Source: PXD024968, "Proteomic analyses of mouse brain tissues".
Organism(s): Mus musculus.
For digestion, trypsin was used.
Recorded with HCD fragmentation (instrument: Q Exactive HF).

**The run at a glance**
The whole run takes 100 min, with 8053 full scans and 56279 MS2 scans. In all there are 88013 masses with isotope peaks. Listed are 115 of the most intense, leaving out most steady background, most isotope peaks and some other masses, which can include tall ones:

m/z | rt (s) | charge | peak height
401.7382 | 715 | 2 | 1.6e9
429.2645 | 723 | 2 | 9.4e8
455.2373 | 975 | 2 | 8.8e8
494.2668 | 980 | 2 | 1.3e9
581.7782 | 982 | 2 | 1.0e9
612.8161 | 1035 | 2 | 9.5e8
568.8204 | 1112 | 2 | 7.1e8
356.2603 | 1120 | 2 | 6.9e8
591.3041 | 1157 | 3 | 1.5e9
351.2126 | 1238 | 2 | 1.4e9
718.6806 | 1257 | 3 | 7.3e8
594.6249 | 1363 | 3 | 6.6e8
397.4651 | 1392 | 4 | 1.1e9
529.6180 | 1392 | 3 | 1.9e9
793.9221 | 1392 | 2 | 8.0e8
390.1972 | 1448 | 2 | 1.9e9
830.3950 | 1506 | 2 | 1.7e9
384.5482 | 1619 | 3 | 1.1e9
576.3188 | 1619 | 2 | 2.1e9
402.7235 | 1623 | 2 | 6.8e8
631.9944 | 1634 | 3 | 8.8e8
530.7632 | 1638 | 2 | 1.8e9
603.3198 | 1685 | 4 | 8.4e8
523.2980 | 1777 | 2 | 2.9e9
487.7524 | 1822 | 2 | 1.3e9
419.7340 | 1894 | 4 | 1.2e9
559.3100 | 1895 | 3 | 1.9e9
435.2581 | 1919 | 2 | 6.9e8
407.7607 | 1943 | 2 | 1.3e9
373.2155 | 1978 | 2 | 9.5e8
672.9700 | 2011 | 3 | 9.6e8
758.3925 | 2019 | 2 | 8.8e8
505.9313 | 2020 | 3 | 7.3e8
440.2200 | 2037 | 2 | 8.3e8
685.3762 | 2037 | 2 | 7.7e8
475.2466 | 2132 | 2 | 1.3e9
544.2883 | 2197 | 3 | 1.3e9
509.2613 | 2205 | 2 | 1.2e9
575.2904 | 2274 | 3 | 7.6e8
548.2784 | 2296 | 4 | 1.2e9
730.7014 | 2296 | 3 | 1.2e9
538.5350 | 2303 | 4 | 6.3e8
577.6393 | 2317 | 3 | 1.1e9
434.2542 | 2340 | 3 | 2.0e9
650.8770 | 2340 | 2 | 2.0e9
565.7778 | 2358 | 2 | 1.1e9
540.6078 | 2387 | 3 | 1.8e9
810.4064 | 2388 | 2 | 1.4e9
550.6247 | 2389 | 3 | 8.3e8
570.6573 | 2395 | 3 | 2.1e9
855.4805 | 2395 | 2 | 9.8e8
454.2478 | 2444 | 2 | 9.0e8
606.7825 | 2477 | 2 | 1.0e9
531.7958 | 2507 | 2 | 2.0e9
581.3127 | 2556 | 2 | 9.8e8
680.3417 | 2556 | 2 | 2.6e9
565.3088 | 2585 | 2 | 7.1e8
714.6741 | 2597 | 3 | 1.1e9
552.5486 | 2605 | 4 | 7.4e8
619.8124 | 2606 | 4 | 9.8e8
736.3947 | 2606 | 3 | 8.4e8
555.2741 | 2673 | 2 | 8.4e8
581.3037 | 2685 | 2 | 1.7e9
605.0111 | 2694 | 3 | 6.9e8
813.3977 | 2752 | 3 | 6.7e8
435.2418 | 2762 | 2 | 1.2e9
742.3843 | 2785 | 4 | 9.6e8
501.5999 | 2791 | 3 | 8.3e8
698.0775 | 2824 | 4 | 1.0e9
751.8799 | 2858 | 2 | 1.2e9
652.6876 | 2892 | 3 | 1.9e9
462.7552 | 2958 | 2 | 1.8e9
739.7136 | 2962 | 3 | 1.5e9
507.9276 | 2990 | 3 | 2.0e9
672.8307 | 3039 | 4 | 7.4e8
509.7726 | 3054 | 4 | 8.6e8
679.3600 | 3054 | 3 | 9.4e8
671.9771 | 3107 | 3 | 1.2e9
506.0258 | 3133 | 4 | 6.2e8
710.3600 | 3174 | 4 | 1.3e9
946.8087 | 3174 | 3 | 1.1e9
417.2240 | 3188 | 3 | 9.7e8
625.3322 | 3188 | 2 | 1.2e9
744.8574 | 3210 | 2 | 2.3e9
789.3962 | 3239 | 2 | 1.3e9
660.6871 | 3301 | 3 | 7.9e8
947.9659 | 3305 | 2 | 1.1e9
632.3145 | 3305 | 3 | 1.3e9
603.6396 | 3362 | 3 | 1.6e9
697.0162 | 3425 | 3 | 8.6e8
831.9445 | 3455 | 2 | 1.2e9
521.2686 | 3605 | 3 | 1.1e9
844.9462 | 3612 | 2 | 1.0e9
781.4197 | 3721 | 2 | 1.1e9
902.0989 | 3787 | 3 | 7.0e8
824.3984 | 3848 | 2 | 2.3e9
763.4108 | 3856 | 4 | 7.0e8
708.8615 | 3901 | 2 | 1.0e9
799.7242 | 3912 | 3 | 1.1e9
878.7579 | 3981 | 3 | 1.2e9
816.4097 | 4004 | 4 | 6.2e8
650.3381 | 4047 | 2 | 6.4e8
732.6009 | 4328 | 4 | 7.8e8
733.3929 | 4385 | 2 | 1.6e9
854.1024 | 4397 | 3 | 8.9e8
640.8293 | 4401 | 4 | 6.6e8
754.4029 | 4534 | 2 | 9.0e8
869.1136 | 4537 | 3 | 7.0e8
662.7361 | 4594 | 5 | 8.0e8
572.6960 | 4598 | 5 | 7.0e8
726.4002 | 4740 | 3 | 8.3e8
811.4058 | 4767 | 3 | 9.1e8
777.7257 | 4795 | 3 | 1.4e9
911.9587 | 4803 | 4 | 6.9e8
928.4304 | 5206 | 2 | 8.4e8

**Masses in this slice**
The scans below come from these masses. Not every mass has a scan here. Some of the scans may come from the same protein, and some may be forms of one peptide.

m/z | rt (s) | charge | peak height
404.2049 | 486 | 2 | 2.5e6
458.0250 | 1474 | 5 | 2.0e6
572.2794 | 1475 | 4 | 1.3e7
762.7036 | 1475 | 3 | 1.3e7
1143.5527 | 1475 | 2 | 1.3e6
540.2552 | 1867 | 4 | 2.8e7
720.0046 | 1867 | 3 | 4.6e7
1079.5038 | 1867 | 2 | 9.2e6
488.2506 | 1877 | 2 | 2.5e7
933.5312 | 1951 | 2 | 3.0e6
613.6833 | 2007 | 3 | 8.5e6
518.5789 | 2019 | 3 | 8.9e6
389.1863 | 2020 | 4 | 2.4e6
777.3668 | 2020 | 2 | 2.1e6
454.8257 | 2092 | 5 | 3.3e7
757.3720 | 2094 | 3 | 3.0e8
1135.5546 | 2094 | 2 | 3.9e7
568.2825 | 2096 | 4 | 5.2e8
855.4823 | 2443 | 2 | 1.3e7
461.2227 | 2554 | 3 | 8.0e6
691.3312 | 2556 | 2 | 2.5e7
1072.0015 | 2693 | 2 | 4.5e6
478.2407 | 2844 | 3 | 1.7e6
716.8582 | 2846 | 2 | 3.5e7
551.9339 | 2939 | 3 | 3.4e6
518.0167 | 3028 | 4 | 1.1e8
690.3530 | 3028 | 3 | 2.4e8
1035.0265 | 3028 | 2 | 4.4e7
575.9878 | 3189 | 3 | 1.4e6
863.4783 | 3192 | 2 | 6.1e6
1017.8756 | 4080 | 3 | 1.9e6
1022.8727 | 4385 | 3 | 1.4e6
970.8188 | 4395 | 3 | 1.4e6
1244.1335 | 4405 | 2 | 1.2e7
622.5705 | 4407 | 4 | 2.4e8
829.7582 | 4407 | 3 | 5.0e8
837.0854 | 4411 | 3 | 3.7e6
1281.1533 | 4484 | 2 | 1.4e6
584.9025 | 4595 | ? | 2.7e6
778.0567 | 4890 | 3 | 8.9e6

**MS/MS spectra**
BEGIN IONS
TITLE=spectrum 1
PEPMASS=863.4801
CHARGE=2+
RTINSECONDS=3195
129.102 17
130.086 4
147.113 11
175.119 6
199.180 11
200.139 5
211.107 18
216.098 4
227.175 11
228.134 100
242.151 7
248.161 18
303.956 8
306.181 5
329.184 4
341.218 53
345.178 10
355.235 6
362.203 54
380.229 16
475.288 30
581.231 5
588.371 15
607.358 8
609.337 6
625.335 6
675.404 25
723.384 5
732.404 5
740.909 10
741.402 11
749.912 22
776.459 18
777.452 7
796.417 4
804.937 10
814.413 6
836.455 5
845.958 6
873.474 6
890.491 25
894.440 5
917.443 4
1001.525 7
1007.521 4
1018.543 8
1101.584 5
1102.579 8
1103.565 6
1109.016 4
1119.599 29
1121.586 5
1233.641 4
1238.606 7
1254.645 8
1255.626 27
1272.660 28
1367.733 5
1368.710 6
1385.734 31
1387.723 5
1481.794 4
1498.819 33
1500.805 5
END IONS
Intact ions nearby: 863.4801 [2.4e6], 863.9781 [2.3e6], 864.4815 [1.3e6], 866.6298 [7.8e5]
Sequence: VQLLH[Oxidation]TQNTSLINTK, probability 0.90
What each peak is:
  129.10 y1-H2O
  130.09 y1-NH3
  147.11 y1
  199.18 LL-CO internal
  200.14 a2
  211.11 b2-NH3
  216.10 NT internal
  227.18 LL internal
  228.13 b2
  242.15 QL internal
  248.16 y2
  329.18 INT internal
  341.22 b3
  345.18 y3-NH3
  355.24 QLL internal
  362.20 y3
  380.23 LLH[Oxidation] internal
  475.29 y4
  588.37 y5
  607.36 b5
  675.40 y6
  740.91 y13-H2O(2+)
  741.40 y13-NH3(2+)
  749.91 y13(2+)
  776.46 y7
  804.94 y14-H2O(2+)
  836.46 b7
  873.47 y8-NH3
  890.49 y8
  1001.53 y9-NH3
  1018.54 y9
  1101.58 y10-H2O
  1102.58 y10-NH3
  1119.60 y10
  1254.65 y11-H2O
  1255.63 y11-NH3
  1272.66 y11
  1367.73 y12-H2O
  1368.71 y12-NH3
  1385.73 y12
  1481.79 y13-NH3
  1498.82 y13

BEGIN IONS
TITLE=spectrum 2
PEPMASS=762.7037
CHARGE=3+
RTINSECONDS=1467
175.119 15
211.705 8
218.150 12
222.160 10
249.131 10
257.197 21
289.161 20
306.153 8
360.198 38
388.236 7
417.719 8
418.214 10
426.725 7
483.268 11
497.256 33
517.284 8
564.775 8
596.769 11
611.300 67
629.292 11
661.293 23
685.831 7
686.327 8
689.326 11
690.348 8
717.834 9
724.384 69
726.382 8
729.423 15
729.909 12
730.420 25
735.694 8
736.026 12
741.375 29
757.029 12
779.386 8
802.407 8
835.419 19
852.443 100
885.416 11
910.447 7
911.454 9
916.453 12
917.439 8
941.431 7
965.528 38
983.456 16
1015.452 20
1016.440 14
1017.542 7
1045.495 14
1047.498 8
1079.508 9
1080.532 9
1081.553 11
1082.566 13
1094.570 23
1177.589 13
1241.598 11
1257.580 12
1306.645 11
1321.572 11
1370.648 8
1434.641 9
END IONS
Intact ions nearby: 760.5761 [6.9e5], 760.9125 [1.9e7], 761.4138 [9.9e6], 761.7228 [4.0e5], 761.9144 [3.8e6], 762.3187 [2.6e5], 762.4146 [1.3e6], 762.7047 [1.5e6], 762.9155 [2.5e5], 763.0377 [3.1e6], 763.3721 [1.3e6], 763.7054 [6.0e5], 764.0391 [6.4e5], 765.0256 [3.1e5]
Sequence: KKMEGDLNEM[Oxidation]EIQLNHANR, probability 0.99
What each peak is:
  175.12 y1
  249.13 y4(2+)
  257.20 b2
  289.16 y2
  306.15 y5(2+)
  360.20 y3
  388.24 b3
  418.21 y7-NH3(2+)
  426.73 y7(2+)
  483.27 y8(2+)
  497.26 y4
  517.28 b4
  596.77 b10(2+)
  611.30 y5
  661.29 b11(2+)
  685.83 y11(2+)
  686.33 y11(2+) iso1
  689.33 b6
  717.83 b12(2+)
  724.38 y6
  741.38 precursor-CH4SO(3+)
  757.03 precursor-NH3(3+)
  802.41 b7
  835.42 y7-NH3
  852.44 y7
  885.42 y15(2+)
  916.45 b8
  941.43 y16-NH3(2+)
  965.53 y8
  983.46 y17-CH4SO(2+)
  1015.45 y17(2+)
  1045.50 b9
  1047.50 b18-H2O(2+)
  1079.51 y18(2+)
  1094.57 y9
  1241.60 y10
  1257.58 b11-CH4SO
  1306.65 y11-CH4SO
  1321.57 b11
  1370.65 y11
  1434.64 b12

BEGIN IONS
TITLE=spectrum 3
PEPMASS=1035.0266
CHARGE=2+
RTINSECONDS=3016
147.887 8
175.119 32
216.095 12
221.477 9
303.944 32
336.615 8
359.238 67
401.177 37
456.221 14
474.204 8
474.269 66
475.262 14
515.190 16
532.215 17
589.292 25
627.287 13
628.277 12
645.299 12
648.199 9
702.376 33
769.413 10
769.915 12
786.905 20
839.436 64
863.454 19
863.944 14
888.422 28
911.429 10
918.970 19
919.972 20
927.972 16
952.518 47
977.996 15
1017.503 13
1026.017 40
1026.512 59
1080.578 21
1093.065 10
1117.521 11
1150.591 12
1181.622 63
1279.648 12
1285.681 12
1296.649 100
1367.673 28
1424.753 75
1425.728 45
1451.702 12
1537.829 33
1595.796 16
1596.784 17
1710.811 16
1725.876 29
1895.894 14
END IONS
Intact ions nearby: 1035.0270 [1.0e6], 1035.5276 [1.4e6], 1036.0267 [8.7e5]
Sequence: NTQGMLKDTQLHLDDALR, probability 0.99
What each peak is:
  175.12 y1
  216.10 b2
  359.24 y3
  401.18 b4
  474.27 y4
  515.19 b5-NH3
  532.22 b5
  589.29 y5
  627.29 b6-H2O
  628.28 b6-NH3
  645.30 b6
  702.38 y6
  769.41 y13(2+)
  769.92 y13(2+) iso1
  839.44 y7
  863.45 y15(2+)
  888.42 b8
  918.97 y16-NH3(2+)
  952.52 y8
  978.00 y17(2+)
  1026.02 precursor-H2O(2+)
  1026.51 precursor-NH3(2+)
  1080.58 y9
  1117.52 b10
  1181.62 y10
  1296.65 y11
  1367.67 b12
  1424.75 y12
  1537.83 y13
  1595.80 b14
  1710.81 b15
  1725.88 y15

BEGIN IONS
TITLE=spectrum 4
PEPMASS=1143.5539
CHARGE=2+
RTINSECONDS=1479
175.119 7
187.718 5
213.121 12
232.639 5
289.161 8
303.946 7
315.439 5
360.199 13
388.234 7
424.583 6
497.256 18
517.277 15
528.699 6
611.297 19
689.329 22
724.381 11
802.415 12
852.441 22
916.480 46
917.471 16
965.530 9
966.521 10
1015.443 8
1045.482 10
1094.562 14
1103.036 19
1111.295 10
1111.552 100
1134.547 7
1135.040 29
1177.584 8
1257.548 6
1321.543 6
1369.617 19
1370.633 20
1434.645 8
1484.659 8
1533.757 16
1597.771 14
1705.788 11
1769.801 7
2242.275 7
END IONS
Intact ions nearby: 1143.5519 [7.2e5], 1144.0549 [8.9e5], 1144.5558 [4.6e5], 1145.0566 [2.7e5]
Same neutral mass as scan 2, at another charge and at about the same time. Recurring here: scan 2's y4, y5, y6, y7, y8, y9, y11 and y17(2+).
Sequence: KKMEGDLNEM[Oxidation]EIQLNHANR, probability 0.99
What each peak is:
  175.12 y1
  289.16 y2
  360.20 y3
  388.23 b3
  497.26 y4
  517.28 b4
  611.30 y5
  689.33 b6
  724.38 y6
  802.42 b7
  852.44 y7
  965.53 y8
  1015.44 y17(2+)
  1045.48 b9
  1094.56 y9
  1111.55 precursor-CH4SO(2+)
  1134.55 precursor-H2O(2+)
  1135.04 precursor-NH3(2+)
  1321.54 b11
  1370.63 y11
  1434.65 b12
  1484.66 y12
  1597.77 y13
  1769.80 y15

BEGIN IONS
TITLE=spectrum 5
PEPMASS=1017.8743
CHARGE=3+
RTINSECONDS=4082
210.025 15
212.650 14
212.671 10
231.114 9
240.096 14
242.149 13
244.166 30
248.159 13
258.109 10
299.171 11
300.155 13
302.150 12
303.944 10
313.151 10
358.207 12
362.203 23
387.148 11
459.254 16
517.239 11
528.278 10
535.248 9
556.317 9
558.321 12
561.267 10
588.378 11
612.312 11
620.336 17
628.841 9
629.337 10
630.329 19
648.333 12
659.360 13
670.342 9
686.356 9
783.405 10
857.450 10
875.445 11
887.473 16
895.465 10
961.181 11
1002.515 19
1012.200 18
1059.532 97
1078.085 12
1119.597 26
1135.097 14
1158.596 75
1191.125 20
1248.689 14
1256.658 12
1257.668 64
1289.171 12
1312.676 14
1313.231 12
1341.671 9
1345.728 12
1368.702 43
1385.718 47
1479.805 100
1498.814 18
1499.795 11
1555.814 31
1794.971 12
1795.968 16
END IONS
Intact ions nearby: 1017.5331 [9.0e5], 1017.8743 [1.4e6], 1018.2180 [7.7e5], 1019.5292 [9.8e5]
Sequence: VAEQELLDASERVQ[Deamidated]LLHTQNTSLINTK, probability 0.45; VAEQELLDASERVQLLHTQNTSLINTK selected as M+1, probability 0.25; VAEQELLDASERVQLLHTQN[Deamidated]TSLINTK, probability 0.10
What each peak is (top candidate):
  248.16 y2
  300.16 b3
  362.20 y3
  588.38 y5
  628.84 y11(2+)
  629.34 y11(2+) iso1
  670.34 b6
  1012.20 precursor-NH3(3+)
  1119.60 y10
  1135.10 y20(2+)
  1256.66 y11
  1289.17 b23(2+)
  1312.68 y23(2+)
  1341.67 b12
  1345.73 b24(2+)
  1795.97 b16

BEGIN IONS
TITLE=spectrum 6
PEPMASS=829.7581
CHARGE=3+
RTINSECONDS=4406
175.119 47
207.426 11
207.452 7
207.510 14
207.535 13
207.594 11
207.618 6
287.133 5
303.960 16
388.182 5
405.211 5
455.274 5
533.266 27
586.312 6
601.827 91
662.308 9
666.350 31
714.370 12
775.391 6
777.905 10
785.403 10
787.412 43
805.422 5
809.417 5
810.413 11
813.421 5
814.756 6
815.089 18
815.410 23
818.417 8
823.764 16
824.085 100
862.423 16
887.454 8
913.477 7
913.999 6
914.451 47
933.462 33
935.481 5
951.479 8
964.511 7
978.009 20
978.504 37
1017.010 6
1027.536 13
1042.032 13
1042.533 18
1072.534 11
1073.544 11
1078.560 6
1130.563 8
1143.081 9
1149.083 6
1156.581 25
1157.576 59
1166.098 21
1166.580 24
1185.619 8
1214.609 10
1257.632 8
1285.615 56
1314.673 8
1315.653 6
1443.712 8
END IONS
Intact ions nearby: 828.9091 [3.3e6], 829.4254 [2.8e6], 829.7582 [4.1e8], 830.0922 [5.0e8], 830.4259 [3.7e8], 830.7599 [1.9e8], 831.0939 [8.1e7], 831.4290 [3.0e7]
Sequence: RANLMQAEIEELRASLEQTER, probability 0.99
What each peak is:
  175.12 y1
  287.13 y2-NH3
  388.18 y3-NH3
  405.21 y3
  455.27 b4
  533.27 y4
  586.31 b5
  601.83 y10(2+)
  662.31 y5
  666.35 y11(2+)
  714.37 b6
  775.39 y6
  777.91 b13(2+)
  785.40 b7
  787.41 y13(2+)
  813.42 b14(2+)
  823.76 precursor-H2O(3+)
  824.09 precursor-NH3(3+)
  862.42 y7
  887.45 y15(2+)
  913.48 b16(2+)
  914.45 b8
  933.46 y8
  951.48 y16(2+)
  978.01 b17(2+)
  978.50 b17(2+) iso1
  1017.01 y17(2+)
  1027.54 b9
  1042.03 b18(2+)
  1042.53 b18(2+) iso1
  1072.53 y9-NH3
  1073.54 y18(2+)
  1130.56 y19(2+)
  1156.58 b10
  1157.58 y20-NH3(2+)
  1166.10 y20(2+)
  1185.62 y10-NH3
  1285.62 b11
  1314.67 y11-NH3
  1443.71 y12-NH3

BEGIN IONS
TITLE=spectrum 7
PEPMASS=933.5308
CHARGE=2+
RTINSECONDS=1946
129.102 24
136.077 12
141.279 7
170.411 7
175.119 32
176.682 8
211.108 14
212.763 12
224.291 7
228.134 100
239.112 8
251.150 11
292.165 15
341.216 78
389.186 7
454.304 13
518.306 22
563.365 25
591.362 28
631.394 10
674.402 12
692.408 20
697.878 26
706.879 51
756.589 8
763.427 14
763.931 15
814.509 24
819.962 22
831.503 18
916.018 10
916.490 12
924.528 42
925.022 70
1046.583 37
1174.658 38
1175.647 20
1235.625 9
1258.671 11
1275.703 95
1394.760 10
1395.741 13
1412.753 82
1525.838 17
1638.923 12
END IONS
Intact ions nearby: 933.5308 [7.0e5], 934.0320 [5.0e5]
Sequence: VQLLHTQNTS[Formyl]LINTKK, probability 0.30; VQLLHTQNTSLINT[Formyl]KK, probability 0.05
The peaks do not settle the modification site.
What each peak is (top candidate):
  129.10 y1-H2O
  211.11 b2-NH3
  228.13 b2
  239.11 HT internal
  251.15 LH internal
  341.22 b3
  454.30 b4
  563.37 a5
  591.36 b5
  674.40 b6-H2O
  692.41 b6
  697.88 y12-H2O(2+)
  706.88 y12(2+)
  763.43 y13(2+)
  763.93 y13(2+) iso1
  819.96 y14(2+)
  831.50 y7
  916.49 b8-H2O
  924.53 precursor-H2O(2+)
  925.02 precursor-NH3(2+)
  1046.58 y9
  1174.66 y10
  1258.67 y11-NH3
  1275.70 y11
  1394.76 y12-H2O
  1395.74 y12-NH3
  1412.75 y12
  1525.84 y13
  1638.92 y14

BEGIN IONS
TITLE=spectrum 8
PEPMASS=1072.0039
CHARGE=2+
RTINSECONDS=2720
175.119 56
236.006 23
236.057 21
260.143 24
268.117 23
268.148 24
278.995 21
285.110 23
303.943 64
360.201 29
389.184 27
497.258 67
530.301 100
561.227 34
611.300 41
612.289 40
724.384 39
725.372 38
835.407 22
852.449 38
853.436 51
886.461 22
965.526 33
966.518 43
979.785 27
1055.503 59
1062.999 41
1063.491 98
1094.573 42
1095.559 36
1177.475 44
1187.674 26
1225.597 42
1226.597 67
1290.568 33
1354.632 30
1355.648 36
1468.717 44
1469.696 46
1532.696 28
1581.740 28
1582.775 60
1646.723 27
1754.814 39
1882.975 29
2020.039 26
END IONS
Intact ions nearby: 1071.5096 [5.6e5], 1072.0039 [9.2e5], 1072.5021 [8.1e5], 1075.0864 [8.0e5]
Compared with scan 2, the neutral mass is about 143.10 Da lighter. Recurring here: scan 2's y1, y3, y4, y5 and y6.
Sequence: KMEGDLNEMEIQ[Deamidated]LNHANR, probability 0.60; KMEGDLNEMEIQLN[Deamidated]HANR, probability 0.30
The peaks do not settle the modification site.
What each peak is (top candidate):
  175.12 y1
  260.14 b2
  360.20 y3
  389.18 b3
  497.26 y4
  561.23 b5
  611.30 y5
  724.38 y6
  853.44 y7
  966.52 y8
  1063.00 precursor-H2O(2+)
  1063.49 precursor-NH3(2+)
  1095.56 y9
  1177.48 b10
  1226.60 y10
  1290.57 b11
  1355.65 y11
  1469.70 y12
  1532.70 b13
  1582.78 y13
  1646.72 b14
  1754.81 y15

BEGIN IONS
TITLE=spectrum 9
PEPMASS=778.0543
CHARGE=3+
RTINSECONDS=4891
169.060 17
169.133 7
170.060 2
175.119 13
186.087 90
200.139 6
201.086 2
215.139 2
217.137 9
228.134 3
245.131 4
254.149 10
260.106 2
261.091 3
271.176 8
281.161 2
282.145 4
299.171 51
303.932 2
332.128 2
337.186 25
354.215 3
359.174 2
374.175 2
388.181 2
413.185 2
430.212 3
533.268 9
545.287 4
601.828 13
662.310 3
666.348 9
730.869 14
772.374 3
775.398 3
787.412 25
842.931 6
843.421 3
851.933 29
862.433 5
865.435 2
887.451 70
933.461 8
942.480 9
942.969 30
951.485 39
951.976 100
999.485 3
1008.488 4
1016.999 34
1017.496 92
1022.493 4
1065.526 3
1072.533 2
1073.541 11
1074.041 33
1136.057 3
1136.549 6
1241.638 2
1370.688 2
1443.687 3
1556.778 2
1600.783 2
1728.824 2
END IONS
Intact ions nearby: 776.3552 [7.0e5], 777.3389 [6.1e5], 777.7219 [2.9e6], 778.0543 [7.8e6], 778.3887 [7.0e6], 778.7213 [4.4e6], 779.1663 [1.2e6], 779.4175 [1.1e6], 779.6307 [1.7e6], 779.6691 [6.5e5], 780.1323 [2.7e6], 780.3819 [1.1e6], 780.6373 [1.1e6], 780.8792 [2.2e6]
Against scan 6, this peptide measures about 155.11 Da lighter. The peaks in common include scan 6's y5, y6, y7, y8, y10(2+), y11(2+), y13(2+) and y15(2+).
Sequence: ANLMQ[Deamidated]AEIEELRASLEQTER, probability 0.70; ANLMQAEIEELRASLEQTER selected as M+1, probability 0.30
The extra dalton could be deamidation or an isotope peak.
What each peak is (top candidate):
  169.06 b2-NH3
  175.12 y1
  186.09 b2
  200.14 NL-CO internal
  201.09 Q[Deamidated]A internal
  217.14 LM-CO internal
  228.13 NL internal
  245.13 LM internal
  261.09 MQ[Deamidated] internal
  271.18 a3
  281.16 b3-H2O
  282.15 b3-NH3
  299.17 b3
  332.13 MQ[Deamidated]A internal
  359.17 NLM internal
  374.18 LMQ[Deamidated] internal
  388.18 y3-NH3
  413.19 b4-NH3
  430.21 b4
  533.27 y4
  545.29 y9(2+)
  601.83 y10(2+)
  662.31 y5
  666.35 y11(2+)
  730.87 y12(2+)
  772.37 precursor-NH3(3+)
  775.40 y6
  787.41 y13(2+)
  842.93 y14-H2O(2+)
  843.42 y14-NH3(2+)
  851.93 y14(2+)
  862.43 y7
  887.45 y15(2+)
  933.46 y8
  942.97 y16-H2O(2+)
  951.98 y16(2+)
  1008.49 y17-H2O(2+)
  1017.50 y17(2+)
  1065.53 y18-NH3(2+)
  1072.53 y9-NH3
  1074.04 y18(2+)
  1556.78 y13-NH3

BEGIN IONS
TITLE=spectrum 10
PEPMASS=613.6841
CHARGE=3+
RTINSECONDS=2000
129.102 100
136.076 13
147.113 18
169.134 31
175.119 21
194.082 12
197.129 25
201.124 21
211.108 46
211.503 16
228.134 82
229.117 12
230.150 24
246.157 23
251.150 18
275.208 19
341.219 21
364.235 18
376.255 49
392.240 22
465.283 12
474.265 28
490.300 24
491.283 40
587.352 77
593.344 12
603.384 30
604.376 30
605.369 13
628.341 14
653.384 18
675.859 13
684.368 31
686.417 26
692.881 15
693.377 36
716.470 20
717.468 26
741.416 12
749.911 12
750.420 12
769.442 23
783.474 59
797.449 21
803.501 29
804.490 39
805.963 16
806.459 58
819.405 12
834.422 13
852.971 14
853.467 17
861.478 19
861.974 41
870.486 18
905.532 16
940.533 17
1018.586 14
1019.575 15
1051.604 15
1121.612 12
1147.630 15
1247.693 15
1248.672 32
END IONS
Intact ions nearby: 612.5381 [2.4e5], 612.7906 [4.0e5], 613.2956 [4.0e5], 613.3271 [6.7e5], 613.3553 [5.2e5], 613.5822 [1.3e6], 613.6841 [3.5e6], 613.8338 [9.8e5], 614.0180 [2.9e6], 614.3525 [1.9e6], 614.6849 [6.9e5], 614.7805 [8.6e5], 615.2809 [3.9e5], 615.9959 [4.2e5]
Relative to scan 1, the neutral mass is about 113.08 Da heavier. Recurring here: scan 1's b2, b3 and y1. Moved by the same mass, divided by the ion's charge: scan 1's y13(2+) to 806.46 (y14(2+) here).
Sequence: VQLLHTQNTSLIN[Deamidated]TKK, probability 0.65; VQLLHTQN[Deamidated]TSLINTKK, probability 0.10; VQLLHTQ[Deamidated]NTSLINTKK, probability 0.05
The peaks do not settle the modification site.
What each peak is (top candidate):
  129.10 y1-H2O
  147.11 y1
  201.12 SL internal
  211.11 b2-NH3
  228.13 b2
  229.12 IN[Deamidated] internal
  230.15 TK internal
  251.15 LH internal
  275.21 y2
  341.22 b3
  364.24 LLH internal
  376.26 y3
  465.28 LLHT internal
  491.28 y4
  604.38 y5
  684.37 y12-H2O(2+)
  693.38 y12(2+)
  749.91 y13(2+)
  750.42 y13(2+) iso1
  797.45 y14-H2O(2+)
  804.49 y7
  806.46 y14(2+)
  861.48 y15-H2O(2+)
  861.97 y15-NH3(2+)
  870.49 y15(2+)
  905.53 y8
  1019.58 y9
  1147.63 y10
  1248.67 y11

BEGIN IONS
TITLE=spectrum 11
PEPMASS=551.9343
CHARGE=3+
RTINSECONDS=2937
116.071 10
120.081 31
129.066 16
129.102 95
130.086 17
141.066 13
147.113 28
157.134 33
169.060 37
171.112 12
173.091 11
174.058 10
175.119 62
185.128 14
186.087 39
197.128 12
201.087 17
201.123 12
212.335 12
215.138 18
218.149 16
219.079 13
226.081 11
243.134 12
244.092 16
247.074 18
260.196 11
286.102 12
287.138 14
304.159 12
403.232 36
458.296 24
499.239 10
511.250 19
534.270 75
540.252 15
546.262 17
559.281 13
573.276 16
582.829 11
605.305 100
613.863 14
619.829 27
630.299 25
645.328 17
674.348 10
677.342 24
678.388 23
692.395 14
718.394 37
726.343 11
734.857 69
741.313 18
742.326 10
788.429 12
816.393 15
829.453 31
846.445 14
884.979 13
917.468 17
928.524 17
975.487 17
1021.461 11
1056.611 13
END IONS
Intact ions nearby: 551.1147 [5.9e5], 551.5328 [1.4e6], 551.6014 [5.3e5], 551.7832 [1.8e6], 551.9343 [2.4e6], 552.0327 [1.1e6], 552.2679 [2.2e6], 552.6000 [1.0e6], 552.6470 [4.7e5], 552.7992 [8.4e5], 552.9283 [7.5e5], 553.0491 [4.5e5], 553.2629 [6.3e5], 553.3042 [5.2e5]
Sequence: GQDDLKEQLAMVER with a sodium ion in place of a proton (+21.982 Da); the site is not settled, probability 0.90
What each peak is:
  157.13 LA-CO internal
  169.06 b2-NH3
  175.12 y1
  185.13 LA internal
  186.09 b2
  244.09 QD internal
  287.14 y2-NH3
  304.16 y2
  403.23 y3
  499.24 y8(2+)
  534.27 y4
  546.26 precursor-NH3(3+)
  605.31 y5
  619.83 y10(2+)
  677.34 y11(2+)
  718.39 y6
  726.34 y12-NH3(2+)
  734.86 y12(2+)
  846.45 y7

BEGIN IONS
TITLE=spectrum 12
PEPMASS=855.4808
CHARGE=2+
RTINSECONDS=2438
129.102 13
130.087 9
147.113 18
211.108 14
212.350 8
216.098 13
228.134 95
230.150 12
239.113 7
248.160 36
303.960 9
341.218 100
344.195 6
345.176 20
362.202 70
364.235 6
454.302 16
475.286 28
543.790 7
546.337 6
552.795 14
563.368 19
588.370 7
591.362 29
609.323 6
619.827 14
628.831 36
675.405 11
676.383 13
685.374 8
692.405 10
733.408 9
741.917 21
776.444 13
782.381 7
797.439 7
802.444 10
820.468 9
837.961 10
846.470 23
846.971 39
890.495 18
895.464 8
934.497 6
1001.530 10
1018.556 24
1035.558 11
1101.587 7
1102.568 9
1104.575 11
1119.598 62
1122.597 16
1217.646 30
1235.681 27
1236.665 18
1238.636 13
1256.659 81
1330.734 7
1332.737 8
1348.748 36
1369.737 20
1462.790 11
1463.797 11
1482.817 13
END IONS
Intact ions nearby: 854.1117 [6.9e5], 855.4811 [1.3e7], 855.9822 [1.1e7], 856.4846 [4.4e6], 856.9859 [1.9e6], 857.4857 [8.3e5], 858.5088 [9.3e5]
Relative to scan 1, the neutral mass is about 16.00 Da lighter. The peaks in common include scan 1's y3, y4, y5, y6, y7, y8, y9 and y10. Moved by the same mass: that scan's b5 to 591.36, b7 to 820.47, y11 to 1256.66, y12 to 1369.74, y13 to 1482.82.
Sequence: VQLLHTQNTSLINTK, probability 0.99
What each peak is:
  129.10 y1-H2O
  130.09 y1-NH3
  147.11 y1
  211.11 b2-NH3
  216.10 NT internal
  228.13 b2
  230.15 y2-H2O
  239.11 HT internal
  248.16 y2
  341.22 b3
  344.20 y3-H2O
  345.18 y3-NH3
  362.20 y3
  364.24 LLH internal
  454.30 b4
  475.29 y4
  552.80 b10-H2O(2+)
  563.37 a5
  588.37 y5
  591.36 b5
  619.83 y11-H2O(2+)
  628.83 y11(2+)
  675.41 y6
  685.37 y12(2+)
  692.41 b6
  733.41 y13-NH3(2+)
  741.92 y13(2+)
  776.44 y7
  797.44 y14-NH3(2+)
  802.44 b7-H2O
  820.47 b7
  846.47 precursor-H2O(2+)
  846.97 precursor-NH3(2+)
  890.50 y8
  934.50 b8
  1001.53 y9-NH3
  1018.56 y9
  1035.56 b9
  1101.59 y10-H2O
  1102.57 y10-NH3
  1104.58 b10-H2O
  1119.60 y10
  1122.60 b10
  1217.65 b11-H2O
  1235.68 b11
  1238.64 y11-H2O
  1256.66 y11
  1330.73 b12-H2O
  1348.75 b12
  1369.74 y12
  1462.79 b13
  1463.80 b13 iso1
  1482.82 y13

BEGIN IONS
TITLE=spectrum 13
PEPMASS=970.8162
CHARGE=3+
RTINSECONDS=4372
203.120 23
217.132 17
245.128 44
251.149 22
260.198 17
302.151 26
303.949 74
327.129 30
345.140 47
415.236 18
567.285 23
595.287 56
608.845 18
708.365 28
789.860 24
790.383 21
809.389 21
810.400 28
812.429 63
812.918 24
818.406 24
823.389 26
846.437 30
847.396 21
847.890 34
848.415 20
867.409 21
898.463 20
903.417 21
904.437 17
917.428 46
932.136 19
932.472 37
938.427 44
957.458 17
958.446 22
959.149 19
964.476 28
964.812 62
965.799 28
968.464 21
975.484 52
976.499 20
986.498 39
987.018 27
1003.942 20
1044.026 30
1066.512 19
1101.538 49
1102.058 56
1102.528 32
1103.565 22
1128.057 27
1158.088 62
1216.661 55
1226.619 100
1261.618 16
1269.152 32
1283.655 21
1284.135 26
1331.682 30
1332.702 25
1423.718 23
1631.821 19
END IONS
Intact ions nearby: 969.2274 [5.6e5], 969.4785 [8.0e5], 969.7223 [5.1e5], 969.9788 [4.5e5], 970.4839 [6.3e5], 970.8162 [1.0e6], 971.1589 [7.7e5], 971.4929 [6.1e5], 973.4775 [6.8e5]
Sequence: DTQLHLDDALRGQDDLKEQLAMVER selected as M+1, probability 0.30; DTQLHLDDALRGQ[Deamidated]DDLKEQLAMVER, probability 0.10
What each peak is (top candidate):
  251.15 LH internal
  302.15 AMV internal
  327.13 b3-H2O
  345.14 b3
  415.24 LAMV internal
  567.29 a5
  595.29 b5
  608.85 y10(2+)
  708.37 b6
  823.39 b7
  846.44 y7
  847.40 b15(2+)
  847.89 b15(2+) iso1
  898.46 y23(3+)
  932.14 y24(3+)
  932.47 y24(3+) iso1
  938.43 b8
  964.48 precursor-H2O(3+)
  964.81 precursor-NH3(3+)
  975.48 y8
  986.50 y17(2+)
  1044.03 y18(2+)
  1101.54 y19(2+)
  1158.09 y20(2+)
  1216.66 y10
  1226.62 y21(2+)
  1261.62 b11-NH3
  1331.68 y11
  1631.82 y14

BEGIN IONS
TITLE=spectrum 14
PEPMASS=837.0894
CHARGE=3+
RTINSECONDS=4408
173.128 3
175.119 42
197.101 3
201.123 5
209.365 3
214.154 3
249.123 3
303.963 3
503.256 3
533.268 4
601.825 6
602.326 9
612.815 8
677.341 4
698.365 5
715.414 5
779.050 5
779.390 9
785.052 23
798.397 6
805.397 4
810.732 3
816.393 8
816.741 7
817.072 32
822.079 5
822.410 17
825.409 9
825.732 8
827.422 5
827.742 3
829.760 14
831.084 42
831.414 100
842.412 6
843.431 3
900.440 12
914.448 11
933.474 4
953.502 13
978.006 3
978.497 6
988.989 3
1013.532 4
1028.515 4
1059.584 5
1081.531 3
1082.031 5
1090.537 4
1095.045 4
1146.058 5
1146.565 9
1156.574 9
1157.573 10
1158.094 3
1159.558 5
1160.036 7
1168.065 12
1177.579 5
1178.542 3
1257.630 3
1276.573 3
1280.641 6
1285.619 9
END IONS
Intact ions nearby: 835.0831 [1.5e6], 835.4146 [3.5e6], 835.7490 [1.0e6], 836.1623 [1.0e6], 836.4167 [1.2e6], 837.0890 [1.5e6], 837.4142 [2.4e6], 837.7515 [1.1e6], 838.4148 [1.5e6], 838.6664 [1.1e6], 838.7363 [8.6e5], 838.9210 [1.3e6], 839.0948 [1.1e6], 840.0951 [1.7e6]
Sequence: RANLMQAEIEELRASLEQTER with a sodium ion in place of a proton (+21.982 Da); the site is not settled, probability 0.40
What each peak is:
  173.13 SL-CO internal
  175.12 y1
  201.12 SL internal
  533.27 y4
  601.83 y10(2+)
  602.33 y10(2+) iso1
  677.34 y11(2+)
  785.05 y20(3+)
  798.40 y13(2+)
  831.08 precursor-H2O(3+)
  831.41 precursor-NH3(3+)
  914.45 b8
  933.47 y8
  988.99 b17(2+)
  1095.05 b19-NH3(2+)
  1156.57 b10
  1157.57 b10 iso1
  1159.56 b20-NH3(2+)
  1168.07 b20(2+)

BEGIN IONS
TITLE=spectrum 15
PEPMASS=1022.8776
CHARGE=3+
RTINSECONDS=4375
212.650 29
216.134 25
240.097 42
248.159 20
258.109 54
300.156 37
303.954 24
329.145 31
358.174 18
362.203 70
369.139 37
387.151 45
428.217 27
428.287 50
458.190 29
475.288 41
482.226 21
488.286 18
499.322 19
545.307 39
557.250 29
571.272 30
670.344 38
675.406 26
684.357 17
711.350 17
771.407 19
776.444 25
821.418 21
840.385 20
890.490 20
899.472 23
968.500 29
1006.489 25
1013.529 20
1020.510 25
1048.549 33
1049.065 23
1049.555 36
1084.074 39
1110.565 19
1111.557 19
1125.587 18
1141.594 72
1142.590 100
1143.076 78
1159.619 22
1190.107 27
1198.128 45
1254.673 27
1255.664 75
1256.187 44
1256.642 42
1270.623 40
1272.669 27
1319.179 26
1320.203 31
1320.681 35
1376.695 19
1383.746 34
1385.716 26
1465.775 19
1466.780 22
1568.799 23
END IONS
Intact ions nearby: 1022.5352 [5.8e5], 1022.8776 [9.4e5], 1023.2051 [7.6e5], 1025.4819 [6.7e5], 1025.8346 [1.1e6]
Against scan 1, this peptide measures about 1340.67 Da heavier. The peaks in common include that scan's y2, y3, y4, y6, y7, y8, y11 and y12. Shifted by that mass: scan 1's b2 to 1568.80 (b14 here).
Sequence: VAEQELLDASERVQLLH[Oxidation]TQNTSLINTK, probability 0.70
What each peak is:
  248.16 y2
  300.16 b3
  329.15 AEQ internal
  362.20 y3
  369.14 EQE-H2O internal
  387.15 EQE internal
  428.22 b4
  458.19 AEQE internal
  475.29 y4
  557.25 b5
  670.34 b6
  675.41 y6
  684.36 y12-H2O(2+)
  776.44 y7
  890.49 y8
  1049.56 y18(2+)
  1142.59 y20(2+)
  1255.66 y22(2+)
  1272.67 y11
  1320.20 y23(2+)
  1385.72 y12
  1568.80 b14

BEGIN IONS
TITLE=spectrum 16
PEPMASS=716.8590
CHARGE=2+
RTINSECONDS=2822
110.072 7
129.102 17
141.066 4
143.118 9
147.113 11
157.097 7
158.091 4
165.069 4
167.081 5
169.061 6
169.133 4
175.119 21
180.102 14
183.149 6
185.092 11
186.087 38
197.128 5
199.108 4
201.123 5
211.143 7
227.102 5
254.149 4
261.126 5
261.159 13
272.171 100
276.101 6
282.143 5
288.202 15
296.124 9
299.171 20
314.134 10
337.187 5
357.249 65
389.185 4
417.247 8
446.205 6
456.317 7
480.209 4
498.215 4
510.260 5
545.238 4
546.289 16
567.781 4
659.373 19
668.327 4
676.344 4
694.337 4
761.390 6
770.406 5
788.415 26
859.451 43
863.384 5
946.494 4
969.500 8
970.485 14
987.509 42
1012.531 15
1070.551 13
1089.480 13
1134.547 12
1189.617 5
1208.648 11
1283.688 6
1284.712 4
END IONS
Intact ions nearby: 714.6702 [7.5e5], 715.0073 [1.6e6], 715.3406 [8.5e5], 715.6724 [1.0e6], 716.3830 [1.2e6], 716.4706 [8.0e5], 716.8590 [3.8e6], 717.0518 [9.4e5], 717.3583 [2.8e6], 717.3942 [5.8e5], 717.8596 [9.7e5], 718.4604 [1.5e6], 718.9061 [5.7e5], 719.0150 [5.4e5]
Sequence: ANLM[Oxidation]QAEIEELR, probability 0.99
What each peak is:
  158.09 a2
  169.06 b2-NH3
  175.12 y1
  186.09 b2
  261.13 LM[Oxidation] internal
  276.10 M[Oxidation]Q internal
  282.14 b3-NH3
  288.20 y2
  299.17 b3
  389.19 LM[Oxidation]Q internal
  417.25 y3
  446.21 b4
  546.29 y4
  567.78 y9(2+)
  659.37 y5
  770.41 y6-H2O
  788.42 y6
  859.45 y7
  969.50 y8-H2O
  970.49 y8-NH3
  987.51 y8
  1070.55 y9-CH4SO
  1134.55 y9

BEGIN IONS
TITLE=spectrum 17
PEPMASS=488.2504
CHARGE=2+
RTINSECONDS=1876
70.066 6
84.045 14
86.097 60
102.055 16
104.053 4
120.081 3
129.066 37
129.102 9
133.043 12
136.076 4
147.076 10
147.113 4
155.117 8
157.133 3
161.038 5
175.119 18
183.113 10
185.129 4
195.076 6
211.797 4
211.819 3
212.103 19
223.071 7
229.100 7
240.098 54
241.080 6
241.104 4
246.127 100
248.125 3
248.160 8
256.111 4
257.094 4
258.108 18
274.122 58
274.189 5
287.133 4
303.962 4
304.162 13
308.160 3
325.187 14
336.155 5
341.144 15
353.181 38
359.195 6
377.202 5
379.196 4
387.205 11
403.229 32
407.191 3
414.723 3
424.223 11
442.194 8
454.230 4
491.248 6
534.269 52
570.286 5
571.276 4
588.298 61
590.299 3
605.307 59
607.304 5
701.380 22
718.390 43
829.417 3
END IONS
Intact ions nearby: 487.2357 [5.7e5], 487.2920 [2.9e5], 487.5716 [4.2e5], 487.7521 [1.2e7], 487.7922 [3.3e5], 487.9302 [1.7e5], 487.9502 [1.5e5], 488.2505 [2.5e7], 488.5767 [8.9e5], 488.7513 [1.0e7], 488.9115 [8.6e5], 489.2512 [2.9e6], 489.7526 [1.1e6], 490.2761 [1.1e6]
Against scan 11, the neutral mass is about 678.29 Da lighter. The peaks in common include that scan's y1, y2, y3, y4, y5 and y6.
Sequence: EQLAMVER, probability 0.99
What each peak is:
  84.05 Imm-E-H2O
  86.10 Imm-L/I
  102.06 a1
  104.05 Imm-M
  157.13 LA-CO internal
  175.12 y1
  185.13 LA internal
  240.10 b2-H2O
  241.08 b2-NH3
  258.11 b2
  287.13 y2-NH3
  304.16 y2
  353.18 b3-H2O
  403.23 y3
  414.72 y7-H2O(2+)
  424.22 b4-H2O
  534.27 y4
  605.31 y5
  718.39 y6
  829.42 y7-NH3
Another precursor seems to contribute: C[Carbamidomethyl]IIPNETK (2+), giving y1 147.11, y2 248.16, b2 274.12, y3 377.20, b3 387.21, y4 491.25, y5 588.30, y6 701.38

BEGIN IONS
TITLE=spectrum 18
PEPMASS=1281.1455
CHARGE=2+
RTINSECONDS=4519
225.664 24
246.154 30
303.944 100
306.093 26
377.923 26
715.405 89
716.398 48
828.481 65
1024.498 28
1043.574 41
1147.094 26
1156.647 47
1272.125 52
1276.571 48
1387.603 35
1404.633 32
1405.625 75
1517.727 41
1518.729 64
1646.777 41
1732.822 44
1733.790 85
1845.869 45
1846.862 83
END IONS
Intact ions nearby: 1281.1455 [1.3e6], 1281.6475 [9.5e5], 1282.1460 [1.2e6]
Sequence: KKLETDISQIQGEMEDIVQEAR selected as M+1, probability 0.80
What each peak is:
  246.15 y2
  715.41 b6
  828.48 b7
  1043.57 b9
  1156.65 b10
  1272.13 precursor-NH3(2+)
  1276.57 y11
  1387.60 y12-NH3
  1404.63 y12
  1405.63 y12 iso1
  1517.73 y13
  1518.73 y13 iso1
  1732.82 y15
  1845.87 b16
  1846.86 b16 iso1

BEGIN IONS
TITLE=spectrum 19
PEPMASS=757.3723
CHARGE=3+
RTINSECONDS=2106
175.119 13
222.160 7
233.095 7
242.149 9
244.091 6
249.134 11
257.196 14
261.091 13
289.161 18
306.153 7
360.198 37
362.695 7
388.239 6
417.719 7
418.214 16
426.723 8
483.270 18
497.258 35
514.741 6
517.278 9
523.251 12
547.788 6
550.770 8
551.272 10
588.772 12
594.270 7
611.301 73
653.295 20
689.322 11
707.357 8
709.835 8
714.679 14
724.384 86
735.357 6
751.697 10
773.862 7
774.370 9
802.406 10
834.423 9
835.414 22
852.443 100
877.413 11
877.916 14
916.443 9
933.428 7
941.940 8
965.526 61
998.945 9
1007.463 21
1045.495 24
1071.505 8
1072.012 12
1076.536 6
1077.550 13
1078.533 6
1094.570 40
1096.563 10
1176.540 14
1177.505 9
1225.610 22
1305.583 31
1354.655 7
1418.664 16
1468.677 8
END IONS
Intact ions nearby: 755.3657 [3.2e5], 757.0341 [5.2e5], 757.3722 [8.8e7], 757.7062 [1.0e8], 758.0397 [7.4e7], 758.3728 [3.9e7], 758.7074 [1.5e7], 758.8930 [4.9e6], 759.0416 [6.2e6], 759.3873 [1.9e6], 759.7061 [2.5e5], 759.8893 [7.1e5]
Compared with scan 2, the neutral mass is about 15.99 Da lighter. Recurring here: scan 2's y5, y5(2+), y6, y7, y7(2+), y8, y8(2+) and y9. Shifted by that mass, divided by the ion's charge: scan 2's b10(2+) to 588.77, b11 to 1305.58, b11(2+) to 653.30, b12 to 1418.66, b12(2+) to 709.84.
Sequence: KKMEGDLNEMEIQLNHANR, probability 0.99
What each peak is:
  175.12 y1
  233.10 ME-CO internal
  242.15 IQ internal
  244.09 NE internal
  249.13 y4(2+)
  257.20 b2
  261.09 ME internal
  289.16 y2
  306.15 y5(2+)
  360.20 y3
  362.70 y6(2+)
  388.24 b3
  418.21 y7-NH3(2+)
  426.72 y7(2+)
  483.27 y8(2+)
  497.26 y4
  514.74 b9-NH3(2+)
  517.28 b4
  523.25 b9(2+)
  547.79 y9(2+)
  588.77 b10(2+)
  594.27 y5-NH3
  611.30 y5
  653.30 b11(2+)
  689.32 b6
  707.36 y6-NH3
  709.84 b12(2+)
  724.38 y6
  751.70 precursor-NH3(3+)
  773.86 b13(2+)
  774.37 b13(2+) iso1
  802.41 b7
  835.41 y7-NH3
  852.44 y7
  877.41 y15(2+)
  877.92 y15(2+) iso1
  916.44 b8
  933.43 y16-NH3(2+)
  941.94 y16(2+)
  965.53 y8
  998.95 y17-NH3(2+)
  1007.46 y17(2+)
  1045.50 b9
  1071.51 y18(2+)
  1072.01 y18(2+) iso1
  1077.55 y9-NH3
  1094.57 y9
  1176.54 b10
  1225.61 y10
  1305.58 b11
  1354.66 y11
  1418.66 b12
  1468.68 y12

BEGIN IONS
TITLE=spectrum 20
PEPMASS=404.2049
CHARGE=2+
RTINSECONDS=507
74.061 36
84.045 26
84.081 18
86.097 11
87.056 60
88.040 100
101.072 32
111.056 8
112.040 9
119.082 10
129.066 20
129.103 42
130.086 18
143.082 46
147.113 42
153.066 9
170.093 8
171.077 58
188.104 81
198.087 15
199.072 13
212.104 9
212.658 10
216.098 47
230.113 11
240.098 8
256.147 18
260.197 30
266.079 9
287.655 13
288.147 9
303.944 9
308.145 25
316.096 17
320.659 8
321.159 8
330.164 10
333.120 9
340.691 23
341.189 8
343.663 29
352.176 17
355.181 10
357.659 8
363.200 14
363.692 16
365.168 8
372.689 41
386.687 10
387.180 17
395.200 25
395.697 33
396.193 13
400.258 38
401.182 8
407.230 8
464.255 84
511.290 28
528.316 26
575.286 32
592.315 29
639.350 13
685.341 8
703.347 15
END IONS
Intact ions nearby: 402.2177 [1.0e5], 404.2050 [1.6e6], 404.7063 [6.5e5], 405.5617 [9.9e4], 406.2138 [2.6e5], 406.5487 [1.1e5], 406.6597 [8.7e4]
Sequence: NTQGM[Oxidation]LK, probability 0.99
What each peak is:
  74.06 Imm-T
  84.05 Imm-Q-NH3
  84.08 Imm-K-NH3
  86.10 Imm-L/I
  87.06 a1
  101.07 Imm-Q
  129.10 y1-H2O
  130.09 y1-NH3
  147.11 y1
  188.10 a2
  198.09 b2-H2O
  199.07 b2-NH3
  216.10 b2
  260.20 y2
  288.15 y5-NH3(2+)
  395.20 precursor-H2O(2+)
  395.70 precursor-NH3(2+)
  400.26 y4-CH4SO
  401.18 b4
  407.23 y3
  464.26 y4
  528.32 y5-CH4SO
  575.29 y5-NH3
  592.32 y5

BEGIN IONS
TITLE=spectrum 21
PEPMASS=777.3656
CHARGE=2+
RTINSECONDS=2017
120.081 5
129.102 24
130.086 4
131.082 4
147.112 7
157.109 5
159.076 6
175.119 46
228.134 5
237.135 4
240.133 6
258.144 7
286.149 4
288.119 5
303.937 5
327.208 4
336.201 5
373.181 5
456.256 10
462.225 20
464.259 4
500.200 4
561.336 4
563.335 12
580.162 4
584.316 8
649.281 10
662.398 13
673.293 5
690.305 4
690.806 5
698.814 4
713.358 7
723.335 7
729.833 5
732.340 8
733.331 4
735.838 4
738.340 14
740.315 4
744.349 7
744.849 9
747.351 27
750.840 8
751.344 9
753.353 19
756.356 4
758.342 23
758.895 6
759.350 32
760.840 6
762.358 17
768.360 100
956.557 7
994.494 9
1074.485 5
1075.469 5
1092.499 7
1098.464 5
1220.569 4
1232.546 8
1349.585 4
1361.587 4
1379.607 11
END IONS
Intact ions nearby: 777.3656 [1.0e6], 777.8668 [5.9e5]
Sequence: RVAEQELLDASER with a calcium ion in place of two protons (+37.947 Da) (unlocalised), probability 0.90
What each peak is:
  157.11 y1-H2O
  175.12 y1
  286.15 y2-H2O
  288.12 ASE internal
  327.21 b3
  373.18 y3-H2O
  456.26 b4
  462.23 y4
  584.32 b5
  690.31 b12(2+)
  690.81 y12-NH3(2+)
  713.36 b6
  768.36 precursor-H2O(2+)
  1074.49 b9-H2O
  1075.47 b9-NH3
  1092.50 b9
  1098.46 y9
  1232.55 b11-H2O
  1361.59 b12-H2O
  1379.61 b12

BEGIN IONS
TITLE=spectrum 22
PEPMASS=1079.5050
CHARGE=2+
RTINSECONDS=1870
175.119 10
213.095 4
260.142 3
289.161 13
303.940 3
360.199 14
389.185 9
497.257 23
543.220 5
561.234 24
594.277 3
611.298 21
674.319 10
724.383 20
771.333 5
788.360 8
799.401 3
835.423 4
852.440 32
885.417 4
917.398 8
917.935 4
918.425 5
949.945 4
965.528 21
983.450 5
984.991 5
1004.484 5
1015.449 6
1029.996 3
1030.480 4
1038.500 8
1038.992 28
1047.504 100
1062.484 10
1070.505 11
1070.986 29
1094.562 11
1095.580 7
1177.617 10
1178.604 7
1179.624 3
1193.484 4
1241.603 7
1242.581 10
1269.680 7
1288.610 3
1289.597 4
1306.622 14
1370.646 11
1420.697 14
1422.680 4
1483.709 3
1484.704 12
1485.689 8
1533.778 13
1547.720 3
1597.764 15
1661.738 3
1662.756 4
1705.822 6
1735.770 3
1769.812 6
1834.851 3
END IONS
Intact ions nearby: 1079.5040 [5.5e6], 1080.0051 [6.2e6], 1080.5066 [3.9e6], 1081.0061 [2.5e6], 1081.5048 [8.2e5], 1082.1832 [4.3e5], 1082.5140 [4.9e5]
Relative to scan 2, this peptide measures about 128.09 Da lighter. Shared peaks include scan 2's y6, y7, y8, y9, y10, y11, y15(2+) and y17(2+). Moved by the same mass: that scan's b3 to 260.14 (b2 here), b4 to 389.19 (b3 here), b6 to 561.23 (b5 here), b7 to 674.32 (b6 here), b8 to 788.36 (b7 here).
Sequence: KMEGDLNEM[Oxidation]EIQLNHANR, probability 0.99
What each peak is:
  175.12 y1
  260.14 b2
  289.16 y2
  360.20 y3
  389.19 b3
  497.26 y4
  543.22 b5-H2O
  561.23 b5
  594.28 y5-NH3
  611.30 y5
  674.32 b6
  724.38 y6
  771.33 b7-NH3
  788.36 b7
  799.40 y13(2+)
  835.42 y7-NH3
  852.44 y7
  885.42 y15(2+)
  917.40 b8
  917.94 y16-CH4SO(2+)
  949.95 y16(2+)
  965.53 y8
  983.45 b17-H2O(2+)
  1015.45 y17(2+)
  1047.50 precursor-CH4SO(2+)
  1070.51 precursor-H2O(2+)
  1070.99 precursor-NH3(2+)
  1094.56 y9
  1193.48 b10
  1241.60 y10
  1370.65 y11
  1420.70 y12-CH4SO
  1483.71 b13-CH4SO
  1484.70 y12
  1533.78 y13-CH4SO
  1547.72 b13
  1597.76 y13
  1661.74 b14
  1705.82 y15-CH4SO
  1769.81 y15

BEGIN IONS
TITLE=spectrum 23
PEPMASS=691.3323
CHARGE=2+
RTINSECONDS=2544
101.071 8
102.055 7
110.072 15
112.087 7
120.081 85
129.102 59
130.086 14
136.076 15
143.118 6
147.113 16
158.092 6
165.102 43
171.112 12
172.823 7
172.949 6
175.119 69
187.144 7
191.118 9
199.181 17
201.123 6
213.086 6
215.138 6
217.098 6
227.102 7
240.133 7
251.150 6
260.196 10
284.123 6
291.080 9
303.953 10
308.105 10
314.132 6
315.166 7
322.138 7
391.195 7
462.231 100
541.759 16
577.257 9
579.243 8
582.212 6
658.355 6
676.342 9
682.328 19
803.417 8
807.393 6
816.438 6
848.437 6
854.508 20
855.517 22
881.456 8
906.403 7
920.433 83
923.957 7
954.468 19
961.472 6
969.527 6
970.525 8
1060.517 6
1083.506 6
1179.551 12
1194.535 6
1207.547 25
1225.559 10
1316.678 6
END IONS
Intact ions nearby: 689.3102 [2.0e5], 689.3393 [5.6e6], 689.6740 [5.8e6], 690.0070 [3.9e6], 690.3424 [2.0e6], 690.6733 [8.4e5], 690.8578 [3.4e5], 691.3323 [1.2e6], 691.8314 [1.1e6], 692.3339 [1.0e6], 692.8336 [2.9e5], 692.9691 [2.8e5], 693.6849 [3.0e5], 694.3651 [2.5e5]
Relative to scan 21, the neutral mass is about 172.07 Da lighter. Shared peaks include that scan's y1 and y4. Moved by the same mass: that scan's b9 to 920.43 (b8 here), b12 to 1207.55 (b11 here).
Sequence: VAEQELLDASER with a sodium ion in place of a proton (+21.982 Da) (unlocalised), probability 0.90
What each peak is:
  101.07 Imm-Q
  102.06 Imm-E
  112.09 Imm-R-NH3
  143.12 a2
  158.09 y1-NH3
  171.11 b2
  175.12 y1
  322.14 b3
  391.20 y3
  462.23 y4
  577.26 y5
  579.24 b5
  682.33 precursor-H2O(2+)
  803.42 y7
  920.43 b8
  1060.52 y9
  1179.55 a11
  1194.54 y10-NH3
  1207.55 b11

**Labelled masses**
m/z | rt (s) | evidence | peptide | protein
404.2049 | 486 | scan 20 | NTQGM[Oxidation]LK | Myh4
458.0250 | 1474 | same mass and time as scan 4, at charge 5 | KKMEGDLNEM[Oxidation]EIQLNHANR | Myh4 (or a close relative)
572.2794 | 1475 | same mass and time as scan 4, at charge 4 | KKMEGDLNEM[Oxidation]EIQLNHANR | Myh4 (or a close relative)
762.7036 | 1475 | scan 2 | KKMEGDLNEM[Oxidation]EIQLNHANR | Myh4 (or a close relative)
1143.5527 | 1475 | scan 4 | KKMEGDLNEM[Oxidation]EIQLNHANR | Myh4 (or a close relative)
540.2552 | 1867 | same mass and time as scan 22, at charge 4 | KMEGDLNEM[Oxidation]EIQLNHANR | Myh4 (or a close relative)
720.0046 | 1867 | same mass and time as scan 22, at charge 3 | KMEGDLNEM[Oxidation]EIQLNHANR | Myh4 (or a close relative)
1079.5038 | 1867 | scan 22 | KMEGDLNEM[Oxidation]EIQLNHANR | Myh4 (or a close relative)
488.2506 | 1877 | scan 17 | EQLAMVER | Myh4 (or a close relative)
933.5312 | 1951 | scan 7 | VQLLHTQNTS[Formyl]LINTKK (only a guess) | Myh4 (or a close relative), if the peptide is right
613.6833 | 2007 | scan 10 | VQLLHTQNTSLIN[Deamidated]TKK (site uncertain) | Myh4 (or a close relative)
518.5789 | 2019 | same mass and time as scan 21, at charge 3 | RVAEQELLDASER plus a calcium ion in place of two protons (+37.947 Da), site not determined | Myh4
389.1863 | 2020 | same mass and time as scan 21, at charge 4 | RVAEQELLDASER with a calcium ion in place of two protons (+37.947 Da) (unlocalised) | Myh4
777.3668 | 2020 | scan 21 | RVAEQELLDASER, carrying a calcium ion in place of two protons (+37.947 Da) at an undetermined site | Myh4
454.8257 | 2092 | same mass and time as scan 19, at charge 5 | KKMEGDLNEMEIQLNHANR | Myh4 (or a close relative)
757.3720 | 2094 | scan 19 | KKMEGDLNEMEIQLNHANR | Myh4 (or a close relative)
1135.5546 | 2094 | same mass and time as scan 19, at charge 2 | KKMEGDLNEMEIQLNHANR | Myh4 (or a close relative)
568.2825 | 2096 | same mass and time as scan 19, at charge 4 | KKMEGDLNEMEIQLNHANR | Myh4 (or a close relative)
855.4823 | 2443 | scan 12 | VQLLHTQNTSLINTK | Myh4 (or a close relative)
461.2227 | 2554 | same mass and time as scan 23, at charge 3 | VAEQELLDASER, carrying a sodium ion in place of a proton (+21.982 Da) at an undetermined site | Myh4
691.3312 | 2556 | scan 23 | VAEQELLDASER plus a sodium ion in place of a proton (+21.982 Da), site not determined | Myh4
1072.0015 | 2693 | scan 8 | KMEGDLNEMEIQ[Deamidated]LNHANR (site uncertain) | Myh4 (or a close relative)
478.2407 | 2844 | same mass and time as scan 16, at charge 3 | ANLM[Oxidation]QAEIEELR | Myh4
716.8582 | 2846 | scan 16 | ANLM[Oxidation]QAEIEELR | Myh4
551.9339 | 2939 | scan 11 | GQDDLKEQLAMVER, carrying a sodium ion in place of a proton (+21.982 Da) at an undetermined site | Myh4
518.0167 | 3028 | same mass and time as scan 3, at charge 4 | NTQGMLKDTQLHLDDALR | Myh4
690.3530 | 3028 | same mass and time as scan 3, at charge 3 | NTQGMLKDTQLHLDDALR | Myh4
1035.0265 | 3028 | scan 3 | NTQGMLKDTQLHLDDALR | Myh4
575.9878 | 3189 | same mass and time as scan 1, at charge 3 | VQLLH[Oxidation]TQNTSLINTK | Myh4 (or a close relative)
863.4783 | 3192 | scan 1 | VQLLH[Oxidation]TQNTSLINTK | Myh4 (or a close relative)
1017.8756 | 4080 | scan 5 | VAEQELLDASERVQ[Deamidated]LLHTQNTSLINTK (only a guess) | Myh4, if the peptide is right
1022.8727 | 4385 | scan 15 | VAEQELLDASERVQLLH[Oxidation]TQNTSLINTK (uncertain) | Myh4, if the peptide is right
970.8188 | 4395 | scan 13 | DTQLHLDDALRGQDDLKEQLAMVER selected as M+1 (only a guess) | Myh4, if the peptide is right
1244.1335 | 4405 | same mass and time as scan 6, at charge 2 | RANLMQAEIEELRASLEQTER | Myh4
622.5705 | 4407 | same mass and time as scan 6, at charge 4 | RANLMQAEIEELRASLEQTER | Myh4
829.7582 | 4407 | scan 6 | RANLMQAEIEELRASLEQTER | Myh4
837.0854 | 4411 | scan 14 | RANLMQAEIEELRASLEQTER + a sodium ion in place of a proton (+21.982 Da) (site open) (only a guess) | Myh4, if the peptide is right
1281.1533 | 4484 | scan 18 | KKLETDISQIQGEMEDIVQEAR selected as M+1 (uncertain) | Myh4 (or a close relative), if the peptide is right
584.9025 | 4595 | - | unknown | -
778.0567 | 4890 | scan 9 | ANLMQ[Deamidated]AEIEELRASLEQTER (uncertain) | Myh4

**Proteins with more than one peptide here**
- Scans 1, 2, 3, 4, 6, 8, 9, 10, 11, 12, 16, 17, 19, 20, 21, 22 and 23: 13 peptides of Myosin-4 (Myh4, Q5SX39). These scans cover residues 1620-1638, 1649-1701 and 1704-1732 of its 1939 residues. 5 of the peptides could also come from a close relative. Scans 5, 7, 13, 14, 15 and 18 may belong here too.